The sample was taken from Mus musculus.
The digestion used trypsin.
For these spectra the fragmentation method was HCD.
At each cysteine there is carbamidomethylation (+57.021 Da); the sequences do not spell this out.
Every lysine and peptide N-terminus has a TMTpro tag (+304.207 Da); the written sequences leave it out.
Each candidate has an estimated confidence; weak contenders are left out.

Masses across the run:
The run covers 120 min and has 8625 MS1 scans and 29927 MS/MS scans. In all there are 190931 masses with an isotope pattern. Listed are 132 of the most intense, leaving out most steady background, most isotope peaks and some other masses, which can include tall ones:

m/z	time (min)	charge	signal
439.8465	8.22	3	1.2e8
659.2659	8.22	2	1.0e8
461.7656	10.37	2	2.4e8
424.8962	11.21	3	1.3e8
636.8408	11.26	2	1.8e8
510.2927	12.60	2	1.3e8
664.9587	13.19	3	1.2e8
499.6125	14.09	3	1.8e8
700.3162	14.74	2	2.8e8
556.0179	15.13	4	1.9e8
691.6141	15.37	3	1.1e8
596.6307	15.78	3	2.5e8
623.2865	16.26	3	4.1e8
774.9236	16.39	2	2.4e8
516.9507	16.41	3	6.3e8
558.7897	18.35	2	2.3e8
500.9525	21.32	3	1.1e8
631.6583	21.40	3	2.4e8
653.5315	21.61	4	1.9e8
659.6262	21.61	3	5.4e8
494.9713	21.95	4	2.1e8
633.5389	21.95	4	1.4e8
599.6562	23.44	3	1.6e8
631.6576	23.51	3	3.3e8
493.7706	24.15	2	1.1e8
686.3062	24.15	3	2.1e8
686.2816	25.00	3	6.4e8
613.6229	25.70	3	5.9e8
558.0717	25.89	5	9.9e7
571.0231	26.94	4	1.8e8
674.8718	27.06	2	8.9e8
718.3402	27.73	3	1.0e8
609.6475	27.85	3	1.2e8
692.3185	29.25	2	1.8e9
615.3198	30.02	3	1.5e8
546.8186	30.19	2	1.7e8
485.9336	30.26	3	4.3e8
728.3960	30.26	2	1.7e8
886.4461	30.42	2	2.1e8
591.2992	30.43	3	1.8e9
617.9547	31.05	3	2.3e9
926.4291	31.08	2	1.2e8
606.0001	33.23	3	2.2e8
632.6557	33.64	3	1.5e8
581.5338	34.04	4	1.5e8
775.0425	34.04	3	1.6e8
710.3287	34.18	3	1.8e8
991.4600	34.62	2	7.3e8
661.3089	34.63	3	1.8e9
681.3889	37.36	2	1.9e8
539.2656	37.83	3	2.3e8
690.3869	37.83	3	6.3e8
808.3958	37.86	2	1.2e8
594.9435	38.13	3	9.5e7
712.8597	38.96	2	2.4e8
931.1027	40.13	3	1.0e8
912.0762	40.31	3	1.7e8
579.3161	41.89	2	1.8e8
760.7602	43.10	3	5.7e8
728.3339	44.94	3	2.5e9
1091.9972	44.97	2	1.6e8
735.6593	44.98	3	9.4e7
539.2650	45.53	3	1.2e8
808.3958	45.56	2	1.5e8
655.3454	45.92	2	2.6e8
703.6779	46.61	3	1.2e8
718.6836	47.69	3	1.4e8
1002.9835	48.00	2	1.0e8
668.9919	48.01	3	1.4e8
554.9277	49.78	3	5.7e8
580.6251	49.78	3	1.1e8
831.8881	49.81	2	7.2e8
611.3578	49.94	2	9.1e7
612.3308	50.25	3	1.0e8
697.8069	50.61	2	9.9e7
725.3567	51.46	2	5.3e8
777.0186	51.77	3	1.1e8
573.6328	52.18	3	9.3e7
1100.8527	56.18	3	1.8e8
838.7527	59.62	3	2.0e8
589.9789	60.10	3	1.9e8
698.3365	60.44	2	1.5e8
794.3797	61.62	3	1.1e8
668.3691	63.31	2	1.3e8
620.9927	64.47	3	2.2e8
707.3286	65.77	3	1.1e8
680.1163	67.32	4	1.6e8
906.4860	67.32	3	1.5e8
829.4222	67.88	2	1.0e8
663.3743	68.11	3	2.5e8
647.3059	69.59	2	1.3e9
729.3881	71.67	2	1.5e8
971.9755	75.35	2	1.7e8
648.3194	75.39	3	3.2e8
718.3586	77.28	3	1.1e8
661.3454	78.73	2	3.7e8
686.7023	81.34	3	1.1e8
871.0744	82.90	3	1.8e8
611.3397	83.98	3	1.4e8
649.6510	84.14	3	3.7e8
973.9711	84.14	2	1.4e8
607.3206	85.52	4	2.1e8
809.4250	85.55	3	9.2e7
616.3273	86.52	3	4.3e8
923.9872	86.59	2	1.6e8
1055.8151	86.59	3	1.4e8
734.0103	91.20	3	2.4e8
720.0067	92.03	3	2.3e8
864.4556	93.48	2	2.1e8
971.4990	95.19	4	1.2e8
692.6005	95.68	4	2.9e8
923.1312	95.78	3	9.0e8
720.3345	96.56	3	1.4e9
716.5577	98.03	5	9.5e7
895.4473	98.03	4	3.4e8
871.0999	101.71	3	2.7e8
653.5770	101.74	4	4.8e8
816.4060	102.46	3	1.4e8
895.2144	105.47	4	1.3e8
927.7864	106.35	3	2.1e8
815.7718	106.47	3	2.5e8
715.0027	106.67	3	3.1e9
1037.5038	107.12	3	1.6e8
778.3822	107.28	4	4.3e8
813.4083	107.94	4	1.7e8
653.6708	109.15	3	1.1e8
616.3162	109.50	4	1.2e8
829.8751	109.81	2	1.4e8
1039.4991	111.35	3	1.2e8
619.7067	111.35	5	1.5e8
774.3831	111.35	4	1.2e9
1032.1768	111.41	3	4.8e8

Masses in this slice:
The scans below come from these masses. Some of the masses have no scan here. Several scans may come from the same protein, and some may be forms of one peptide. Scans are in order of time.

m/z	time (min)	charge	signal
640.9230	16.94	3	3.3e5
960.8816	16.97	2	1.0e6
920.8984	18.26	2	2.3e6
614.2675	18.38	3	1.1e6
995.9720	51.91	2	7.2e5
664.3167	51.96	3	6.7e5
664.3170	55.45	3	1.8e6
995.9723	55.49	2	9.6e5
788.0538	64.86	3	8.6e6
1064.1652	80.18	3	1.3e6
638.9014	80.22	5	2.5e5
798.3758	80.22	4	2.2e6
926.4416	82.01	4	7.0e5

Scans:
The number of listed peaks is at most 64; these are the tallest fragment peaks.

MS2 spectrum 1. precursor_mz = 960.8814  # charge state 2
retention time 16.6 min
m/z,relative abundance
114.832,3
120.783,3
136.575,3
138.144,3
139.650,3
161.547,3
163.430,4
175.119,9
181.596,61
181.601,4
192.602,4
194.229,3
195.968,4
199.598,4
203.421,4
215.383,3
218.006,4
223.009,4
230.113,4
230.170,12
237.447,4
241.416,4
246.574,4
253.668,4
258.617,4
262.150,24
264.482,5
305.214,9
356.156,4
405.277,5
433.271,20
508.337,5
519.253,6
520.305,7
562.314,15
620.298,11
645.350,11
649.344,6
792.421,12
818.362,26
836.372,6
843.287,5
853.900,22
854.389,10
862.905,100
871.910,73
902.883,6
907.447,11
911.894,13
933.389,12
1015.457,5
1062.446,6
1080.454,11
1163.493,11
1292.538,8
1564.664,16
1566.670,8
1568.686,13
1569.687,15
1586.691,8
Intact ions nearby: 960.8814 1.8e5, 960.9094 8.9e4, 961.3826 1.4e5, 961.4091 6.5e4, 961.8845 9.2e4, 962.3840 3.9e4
Fragment annotation: 818.362 y7-H3PO4; 262.150 y2; 433.271 b1; 562.314 b2; 911.894 precursor-H3PO4 2+; 933.389 y8-H3PO4; 792.421 b4-H3PO4; 1080.454 y9-H3PO4; 620.298 y5; 907.447 b5-H3PO4; 645.350 b3-H3PO4; 175.119 y1; 305.214 whole tag; 519.253 y4; 405.277 a1
Hits:
- QET(ph)FDS(ph)ETQESR (98%)

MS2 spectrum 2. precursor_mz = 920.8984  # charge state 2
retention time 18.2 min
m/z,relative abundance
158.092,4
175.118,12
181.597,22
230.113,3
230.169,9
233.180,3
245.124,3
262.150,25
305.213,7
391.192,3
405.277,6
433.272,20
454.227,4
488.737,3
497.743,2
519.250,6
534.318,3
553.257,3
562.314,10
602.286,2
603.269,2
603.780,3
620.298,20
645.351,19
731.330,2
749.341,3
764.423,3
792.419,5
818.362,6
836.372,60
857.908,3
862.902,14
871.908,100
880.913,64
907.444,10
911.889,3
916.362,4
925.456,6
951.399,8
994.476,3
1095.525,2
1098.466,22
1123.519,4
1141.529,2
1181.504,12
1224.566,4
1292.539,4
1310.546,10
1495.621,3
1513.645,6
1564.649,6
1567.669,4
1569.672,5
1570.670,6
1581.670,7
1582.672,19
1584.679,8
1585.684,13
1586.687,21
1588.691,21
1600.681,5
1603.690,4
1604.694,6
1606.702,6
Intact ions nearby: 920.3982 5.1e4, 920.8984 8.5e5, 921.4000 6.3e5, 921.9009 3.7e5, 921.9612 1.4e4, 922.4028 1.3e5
Against scan 1, the neutral mass is about 79.97 Da lighter. The peaks in common include scan 1's b1, b2, y1, y2, y4 and y5.
Fragment annotation: 871.908 precursor-H3PO4 2+; 836.372 y7; 262.150 y2; 1098.466 y9; 620.298 y5; 433.272 b1; 645.351 b3-H3PO4; 175.118 y1; 1181.504 y10-H3PO4; 907.444 b5-H3PO4; 1310.546 y11-H3PO4; 562.314 b2; 951.399 y8; 305.213 whole tag; 818.362 y7-H2O; 519.250 y4; 405.277 a1; 792.419 b4-H3PO4; 1123.519 b7-H3PO4; 1224.566 b8-H3PO4; 158.092 y1-NH3; 391.192 y3; 749.341 y6; 230.113 internal TQ; 534.318 a2; 994.476 b6-H3PO4; 245.124 y2-NH3; 911.889 precursor-H2O 2+; 603.269 y5-NH3; 602.286 y5-H2O; 731.330 y6-H2O
Hits:
- QET(ph)FDSETQESR (99%)

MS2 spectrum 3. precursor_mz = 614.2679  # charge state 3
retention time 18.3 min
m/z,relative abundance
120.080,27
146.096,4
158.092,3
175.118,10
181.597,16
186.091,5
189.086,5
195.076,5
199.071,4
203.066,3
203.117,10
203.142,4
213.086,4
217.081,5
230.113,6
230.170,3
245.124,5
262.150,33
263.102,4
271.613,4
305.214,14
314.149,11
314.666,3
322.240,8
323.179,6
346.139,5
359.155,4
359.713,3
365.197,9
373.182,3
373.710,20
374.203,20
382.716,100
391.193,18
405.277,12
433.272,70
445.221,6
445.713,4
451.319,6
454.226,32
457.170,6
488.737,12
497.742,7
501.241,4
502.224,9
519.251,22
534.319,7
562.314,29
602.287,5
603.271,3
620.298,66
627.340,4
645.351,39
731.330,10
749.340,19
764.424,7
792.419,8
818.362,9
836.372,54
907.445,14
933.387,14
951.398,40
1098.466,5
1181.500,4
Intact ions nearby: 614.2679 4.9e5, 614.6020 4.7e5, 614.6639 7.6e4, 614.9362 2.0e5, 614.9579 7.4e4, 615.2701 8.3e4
Same neutral mass as scan 2, at another charge and at about the same time. The peaks in common include that scan's y2, y3, y4, y5, y6, y7, y8 and y9.
Fragment annotation: 433.272 b1; 620.298 y5; 836.372 y7; 951.398 y8; 645.351 b3-H3PO4; 262.150 y2; 562.314 b2; 120.080 imm F; 519.251 y4; 749.340 y6; 391.193 y3; 907.445 b5-H3PO4; 305.214 whole tag; 933.387 y8-H2O; 405.277 a1; 731.330 y6-H2O; 175.118 y1; 502.224 y4-NH3; 818.362 y7-H2O; 792.419 b4-H3PO4; 534.319 a2; 230.113 internal TQ; 217.081 internal SE; 245.124 y2-NH3; 602.287 y5-H2O; 1098.466 y9; 189.086 internal SE-CO; 1181.500 y10-H3PO4; 199.071 internal SE-H2O; 359.155 internal ETQ; 501.241 y4-H2O; 263.102 internal FD; 158.092 y1-NH3; 373.182 y3-H2O; 203.066 internal DS; 603.271 y5-NH3
Hits:
- QET(ph)FDSETQESR (99%)

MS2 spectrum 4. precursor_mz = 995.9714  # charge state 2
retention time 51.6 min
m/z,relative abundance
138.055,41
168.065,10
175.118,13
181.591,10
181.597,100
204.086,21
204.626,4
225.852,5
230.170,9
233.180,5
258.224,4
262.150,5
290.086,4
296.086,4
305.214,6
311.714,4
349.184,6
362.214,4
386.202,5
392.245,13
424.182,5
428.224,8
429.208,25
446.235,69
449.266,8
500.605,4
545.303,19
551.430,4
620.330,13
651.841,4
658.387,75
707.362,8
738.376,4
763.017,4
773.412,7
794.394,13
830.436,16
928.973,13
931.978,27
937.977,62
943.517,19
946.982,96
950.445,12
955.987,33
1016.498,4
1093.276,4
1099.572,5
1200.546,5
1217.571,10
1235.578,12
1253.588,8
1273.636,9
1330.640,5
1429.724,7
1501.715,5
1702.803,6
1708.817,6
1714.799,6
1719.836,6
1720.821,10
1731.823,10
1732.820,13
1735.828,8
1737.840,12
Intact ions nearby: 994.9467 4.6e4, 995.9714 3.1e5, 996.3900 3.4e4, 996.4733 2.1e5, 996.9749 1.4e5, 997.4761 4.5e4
Fragment annotation: 946.982 precursor-H3PO4 2+; 658.387 y6; 446.235 y4; 429.208 y4-NH3; 943.517 y9; 545.303 y5; 830.436 y8; 620.330 b4; 175.118 y1; 392.245 b1; 794.394 b6; 950.445 b8-H3PO4; 1235.578 b11-H3PO4; 1273.636 y13-H3PO4; 449.266 b2; 707.362 b5; 428.224 y4-H2O; 773.412 y7; 305.214 whole tag; 349.184 y3; 1099.572 y11-H3PO4; 1501.715 y16-H3PO4; 262.150 y2
Hits:
- SGGNSSSS(ph)LGDIVPSSR (60%)
- SGGNSSS(ph)SLGDIVPSSR (40%)

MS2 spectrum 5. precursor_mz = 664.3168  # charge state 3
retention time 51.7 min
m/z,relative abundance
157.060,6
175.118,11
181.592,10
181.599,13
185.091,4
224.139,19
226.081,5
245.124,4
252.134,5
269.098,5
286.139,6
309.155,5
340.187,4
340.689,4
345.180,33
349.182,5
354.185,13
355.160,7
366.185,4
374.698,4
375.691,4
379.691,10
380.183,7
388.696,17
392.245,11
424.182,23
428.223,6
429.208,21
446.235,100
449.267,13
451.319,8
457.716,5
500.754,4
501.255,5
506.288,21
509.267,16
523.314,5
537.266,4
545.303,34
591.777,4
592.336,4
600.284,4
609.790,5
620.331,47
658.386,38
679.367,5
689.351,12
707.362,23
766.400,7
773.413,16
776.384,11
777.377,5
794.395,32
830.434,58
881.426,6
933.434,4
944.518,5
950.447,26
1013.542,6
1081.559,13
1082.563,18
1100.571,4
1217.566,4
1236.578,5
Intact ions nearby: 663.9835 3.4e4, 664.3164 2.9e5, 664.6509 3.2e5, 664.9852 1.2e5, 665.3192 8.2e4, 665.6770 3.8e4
Fragment annotation: 446.235 y4; 830.434 y8; 620.331 b4; 658.386 y6; 545.303 y5; 794.395 b6; 950.447 b8-H3PO4; 707.362 b5; 506.288 b3; 429.208 y4-NH3; 773.413 y7; 449.267 b2; 689.351 b5-H2O; 392.245 b1; 175.118 y1; 776.384 b6-H2O; 766.400 a6; 428.223 y4-H2O; 286.139 internal LGD; 881.426 b7; 679.367 a5; 349.182 y3; 592.336 a4; 245.124 y2-NH3; 185.091 internal PS
Hits:
- SGGNSSSS(ph)LGDIVPSSR (95%)

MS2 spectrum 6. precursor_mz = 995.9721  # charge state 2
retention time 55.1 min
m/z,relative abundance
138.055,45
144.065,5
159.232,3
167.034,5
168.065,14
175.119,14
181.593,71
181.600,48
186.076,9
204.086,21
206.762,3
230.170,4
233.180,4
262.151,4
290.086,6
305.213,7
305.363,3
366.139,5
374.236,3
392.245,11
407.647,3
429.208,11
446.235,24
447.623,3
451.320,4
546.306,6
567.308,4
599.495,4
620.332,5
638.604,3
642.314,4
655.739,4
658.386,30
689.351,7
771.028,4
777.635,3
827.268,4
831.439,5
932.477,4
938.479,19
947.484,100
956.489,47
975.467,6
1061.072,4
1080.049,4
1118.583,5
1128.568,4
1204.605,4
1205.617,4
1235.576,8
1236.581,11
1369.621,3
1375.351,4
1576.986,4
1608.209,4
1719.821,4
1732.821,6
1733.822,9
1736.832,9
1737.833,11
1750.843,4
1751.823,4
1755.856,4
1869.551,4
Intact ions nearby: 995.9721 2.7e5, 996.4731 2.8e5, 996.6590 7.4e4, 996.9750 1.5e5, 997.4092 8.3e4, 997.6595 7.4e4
Same neutral mass as scan 5, in a different charge state, but 3 min later. A modification may sit on another residue here, which would move the fragments between the two sites. Shared peaks include that scan's b1, b4, y1, y4 and y6.
Fragment annotation: 658.386 y6; 446.235 y4; 175.119 y1; 392.245 b1; 1236.581 b11-H3PO4 isotope; 429.208 y4-NH3; 1235.576 b11-H3PO4; 689.351 b5-H3PO4; 305.213 whole tag; 620.332 b4; 1205.617 y12 isotope; 1204.605 y12; 262.151 y2
Hits:
- SGGNS(ph)SSSLGDIVPSSR (85%)

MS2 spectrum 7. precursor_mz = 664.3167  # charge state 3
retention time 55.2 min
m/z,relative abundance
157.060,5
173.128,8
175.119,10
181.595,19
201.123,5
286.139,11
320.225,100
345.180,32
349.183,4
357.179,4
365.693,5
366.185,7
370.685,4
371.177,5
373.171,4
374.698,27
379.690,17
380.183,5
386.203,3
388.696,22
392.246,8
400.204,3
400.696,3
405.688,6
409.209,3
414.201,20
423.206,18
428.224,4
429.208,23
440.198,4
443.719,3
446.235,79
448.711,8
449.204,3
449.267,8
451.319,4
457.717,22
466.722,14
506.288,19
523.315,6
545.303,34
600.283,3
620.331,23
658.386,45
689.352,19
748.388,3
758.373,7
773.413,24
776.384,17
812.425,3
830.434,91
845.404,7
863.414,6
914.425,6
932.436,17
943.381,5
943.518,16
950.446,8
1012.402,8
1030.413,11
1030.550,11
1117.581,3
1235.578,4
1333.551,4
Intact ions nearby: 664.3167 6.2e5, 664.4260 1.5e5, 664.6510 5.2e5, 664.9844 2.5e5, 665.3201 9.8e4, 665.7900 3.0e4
Same precursor as scan 5, but 4 min later. A modification may sit on another residue here, which would move the fragments between the two sites. Recurring here: scan 5's b4, y1, y3, y4, y5, y6, y7 and y8.
Fragment annotation: 830.434 y8; 446.235 y4; 658.386 y6; 545.303 y5; 773.413 y7; 620.331 b4; 429.208 y4-NH3; 506.288 b3; 689.352 b5-H3PO4; 776.384 b6-H3PO4; 943.518 y9; 1030.413 b8-H2O; 286.139 internal LGD; 1030.550 y10; 175.119 y1; 173.128 internal SL-CO; 950.446 b8-H3PO4; 449.267 b2; 392.246 b1; 863.414 b7-H3PO4; 201.123 internal SL; 943.381 b7-H2O; 373.171 internal SLGD; 1235.578 b11-H3PO4; 428.224 y4-H2O; 349.183 y3; 1333.551 b11; 1117.581 y11; 812.425 y8-H2O
Hits:
- SGGNS(ph)SSSLGDIVPSSR (95%)

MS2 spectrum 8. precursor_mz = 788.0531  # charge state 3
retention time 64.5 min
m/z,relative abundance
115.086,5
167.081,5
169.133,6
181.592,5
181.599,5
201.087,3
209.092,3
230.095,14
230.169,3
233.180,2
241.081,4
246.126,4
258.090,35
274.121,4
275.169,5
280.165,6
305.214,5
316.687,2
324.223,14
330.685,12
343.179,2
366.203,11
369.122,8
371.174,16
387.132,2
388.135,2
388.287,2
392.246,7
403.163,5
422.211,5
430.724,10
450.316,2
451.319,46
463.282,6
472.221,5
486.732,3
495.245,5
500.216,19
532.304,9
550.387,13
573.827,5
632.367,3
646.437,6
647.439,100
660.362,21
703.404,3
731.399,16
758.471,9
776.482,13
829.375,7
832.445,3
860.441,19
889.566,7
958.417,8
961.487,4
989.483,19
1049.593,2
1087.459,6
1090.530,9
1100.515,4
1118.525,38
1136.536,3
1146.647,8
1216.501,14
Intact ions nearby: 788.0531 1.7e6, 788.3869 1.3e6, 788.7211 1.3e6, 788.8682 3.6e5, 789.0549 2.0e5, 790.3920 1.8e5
Fragment annotation: 647.439 y3; 451.319 y1; 1118.525 b8-H3PO4; 258.090 internal PC; 660.362 b4-H3PO4; 500.216 internal EPCL; 989.483 b7-H3PO4; 860.441 b6-H3PO4; 371.174 internal PCL; 731.399 b5-H3PO4; 230.095 internal PC-CO; 324.223 y3 2+; 1216.501 b8; 776.482 y4; 550.387 y2; 758.471 y4-H2O; 532.304 b3-H3PO4; 1146.647 y7; 958.417 b6; 369.122 internal EPC-H2O; 889.566 y5; 829.375 b5; 392.246 b1; 463.282 b2; 1087.459 b7; 305.214 whole tag; 403.163 internal CLE; 573.827 y7 2+; 274.121 internal CL; 246.126 internal CL-CO; 201.087 internal AE; 1049.593 y6; 388.135 internal EEE; 387.132 internal EPC
Hits:
- SAS(ph)QAEEEPCLEPVK (99%)

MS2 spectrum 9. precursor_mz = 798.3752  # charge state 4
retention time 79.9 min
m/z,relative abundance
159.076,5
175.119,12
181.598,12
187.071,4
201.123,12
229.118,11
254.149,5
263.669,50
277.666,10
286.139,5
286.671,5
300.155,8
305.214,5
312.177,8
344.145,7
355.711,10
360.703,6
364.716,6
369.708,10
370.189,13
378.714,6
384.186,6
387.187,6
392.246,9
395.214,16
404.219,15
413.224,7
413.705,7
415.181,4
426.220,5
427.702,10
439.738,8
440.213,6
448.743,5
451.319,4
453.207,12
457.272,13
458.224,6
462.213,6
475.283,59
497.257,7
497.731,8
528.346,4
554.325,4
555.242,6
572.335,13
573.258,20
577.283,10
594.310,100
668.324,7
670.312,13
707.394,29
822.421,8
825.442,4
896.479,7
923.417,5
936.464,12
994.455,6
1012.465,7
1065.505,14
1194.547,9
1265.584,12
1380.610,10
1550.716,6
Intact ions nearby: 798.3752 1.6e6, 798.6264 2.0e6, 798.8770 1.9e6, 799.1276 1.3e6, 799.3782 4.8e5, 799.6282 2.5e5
Fragment annotation: 594.310 y5; 475.283 b2-H3PO4; 707.394 y6; 573.258 b2; 1065.505 y9; 572.335 b3-H3PO4; 670.312 b3; 201.123 internal ID-CO; 936.464 y8; 1265.584 y11; 175.119 y1; 229.118 internal ID; 577.283 y5-NH3; 1380.610 y12; 1194.547 y10; 392.246 b1; 312.177 y2; 822.421 y7; 300.155 internal AID; 344.145 internal DID; 1012.465 b7; 497.257 y4; 387.187 internal SAID; 994.455 b7-H2O; 1550.716 y14; 440.213 internal NDIP; 159.076 internal SA; 286.139 internal GLD; 923.417 b6-H2O; 426.220 y3; 305.214 whole tag; 187.071 internal DA; 415.181 internal DIDA
Hits:
- ST(ph)PPSSAIDIDATGLDAEENDIPANHR (95%)

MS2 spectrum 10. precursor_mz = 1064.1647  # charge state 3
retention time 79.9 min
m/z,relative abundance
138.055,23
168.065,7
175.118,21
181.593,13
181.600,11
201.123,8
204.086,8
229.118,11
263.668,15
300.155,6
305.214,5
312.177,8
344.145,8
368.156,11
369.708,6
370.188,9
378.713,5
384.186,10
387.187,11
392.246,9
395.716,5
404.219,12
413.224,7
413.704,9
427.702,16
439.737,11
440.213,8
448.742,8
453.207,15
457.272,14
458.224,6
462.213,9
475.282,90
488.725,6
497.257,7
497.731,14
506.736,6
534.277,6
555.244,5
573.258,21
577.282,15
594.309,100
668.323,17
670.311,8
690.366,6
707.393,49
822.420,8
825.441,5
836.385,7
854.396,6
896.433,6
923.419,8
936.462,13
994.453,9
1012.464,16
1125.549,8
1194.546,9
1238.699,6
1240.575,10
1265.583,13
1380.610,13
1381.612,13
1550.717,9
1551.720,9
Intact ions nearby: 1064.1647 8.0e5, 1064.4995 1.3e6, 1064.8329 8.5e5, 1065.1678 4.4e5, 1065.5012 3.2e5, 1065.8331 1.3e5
The same neutral mass as scan 9, at another charge and at about the same time. Recurring here: scan 9's y5, y6, y7, y8, y10, y11, y12 and y14.
Fragment annotation: 594.309 y5; 475.282 b2-H3PO4; 707.393 y6; 573.258 b2; 175.118 y1; 1012.464 b7; 577.282 y5-NH3; 1381.612 y12 isotope; 1380.610 y12; 936.462 y8; 1265.583 y11; 229.118 internal ID; 387.187 internal SAID; 1240.575 b9; 392.246 b1; 1551.720 y14 isotope; 994.453 b7-H2O; 1194.546 y10; 1550.717 y14; 1125.549 b8; 344.145 internal DID; 670.311 b3; 201.123 internal ID-CO; 440.213 internal NDIP; 923.419 b6-H2O; 822.420 y7; 312.177 y2; 497.257 y4; 836.385 b5-H2O; 300.155 internal AID; 854.396 b5; 690.366 y6-NH3; 305.214 whole tag; 555.244 b2-H2O
Hits:
- ST(ph)PPSSAIDIDATGLDAEENDIPANHR (95%)

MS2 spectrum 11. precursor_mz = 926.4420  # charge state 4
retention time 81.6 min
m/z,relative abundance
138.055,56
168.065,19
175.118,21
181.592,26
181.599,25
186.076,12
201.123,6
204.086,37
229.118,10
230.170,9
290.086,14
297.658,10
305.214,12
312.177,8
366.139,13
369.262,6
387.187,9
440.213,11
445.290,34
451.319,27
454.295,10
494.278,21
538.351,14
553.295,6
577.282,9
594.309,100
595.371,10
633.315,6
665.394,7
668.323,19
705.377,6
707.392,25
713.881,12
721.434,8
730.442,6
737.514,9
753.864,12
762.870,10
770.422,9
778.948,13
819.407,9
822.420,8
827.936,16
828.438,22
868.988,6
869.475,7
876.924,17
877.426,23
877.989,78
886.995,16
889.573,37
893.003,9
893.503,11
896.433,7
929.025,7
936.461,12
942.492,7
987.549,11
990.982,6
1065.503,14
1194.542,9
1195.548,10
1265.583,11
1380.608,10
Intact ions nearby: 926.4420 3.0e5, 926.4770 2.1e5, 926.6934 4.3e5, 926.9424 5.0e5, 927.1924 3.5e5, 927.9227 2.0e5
Relative to scan 10, this peptide measures about 512.27 Da heavier. Shared peaks include scan 10's y2, y5, y6, y7, y8, y10, y11 and y12.
Fragment annotation: 594.309 y5; 707.392 y6; 877.426 b10 2+ isotope; 828.438 b10-H3PO4 2+ isotope; 175.118 y1; 494.278 b3-H3PO4 2+; 876.924 b10 2+; 827.936 b10-H3PO4 2+; 1065.503 y9; 713.881 b8-H3PO4 2+; 936.461 y8; 305.214 whole tag; 753.864 b8-H2O 2+; 987.549 b3-H3PO4; 1265.583 y11; 440.213 internal NDIP; 1195.548 y10 isotope; 762.870 b8 2+; 1380.608 y12; 297.658 y5 2+; 577.282 y5-NH3; 737.514 b1; 770.422 b9-H3PO4 2+; 1194.542 y10; 819.407 b9 2+; 387.187 internal SAID; 312.177 y2; 822.420 y7; 553.295 internal PPSSAI; 990.982 b12 2+; 369.262 b1 2+
Hits:
- KS(ph)T(ph)PPSSAIDIDATGLDAEENDIPANHR (70%)
- KST(ph)PPS(ph)SAIDIDATGLDAEENDIPANHR (10%)
- KST(ph)PPSS(ph)AIDIDATGLDAEENDIPANHR (10%)

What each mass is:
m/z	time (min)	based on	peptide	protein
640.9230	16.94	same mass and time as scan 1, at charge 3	QET(ph)FDS(ph)ETQESR	Cacnb2
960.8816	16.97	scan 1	QET(ph)FDS(ph)ETQESR	Cacnb2
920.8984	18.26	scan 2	QET(ph)FDSETQESR	Cacnb2
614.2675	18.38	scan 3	QET(ph)FDSETQESR	Cacnb2
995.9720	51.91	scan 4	SGGNSSSS(ph)LGDIVPSSR (site uncertain)	Cacnb2
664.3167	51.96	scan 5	SGGNSSSS(ph)LGDIVPSSR	Cacnb2
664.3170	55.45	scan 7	SGGNS(ph)SSSLGDIVPSSR	Cacnb2
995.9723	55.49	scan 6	SGGNS(ph)SSSLGDIVPSSR	Cacnb2
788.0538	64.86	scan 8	SAS(ph)QAEEEPCLEPVK	Cacnb2
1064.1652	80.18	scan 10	ST(ph)PPSSAIDIDATGLDAEENDIPANHR	Cacnb2
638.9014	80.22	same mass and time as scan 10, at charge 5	ST(ph)PPSSAIDIDATGLDAEENDIPANHR	Cacnb2
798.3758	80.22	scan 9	ST(ph)PPSSAIDIDATGLDAEENDIPANHR	Cacnb2
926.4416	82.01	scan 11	KS(ph)T(ph)PPSSAIDIDATGLDAEENDIPANHR (site uncertain)	Cacnb2

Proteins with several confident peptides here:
- Scans 1, 2, 3, 4, 5, 6, 7, 8, 9, 10 and 11: 5 peptides of Voltage-dependent L-type calcium channel subunit beta-2 (Cacnb2, Q8CC27). These scans cover residues 196-240, 508-522 and 547-558 of its 655 residues.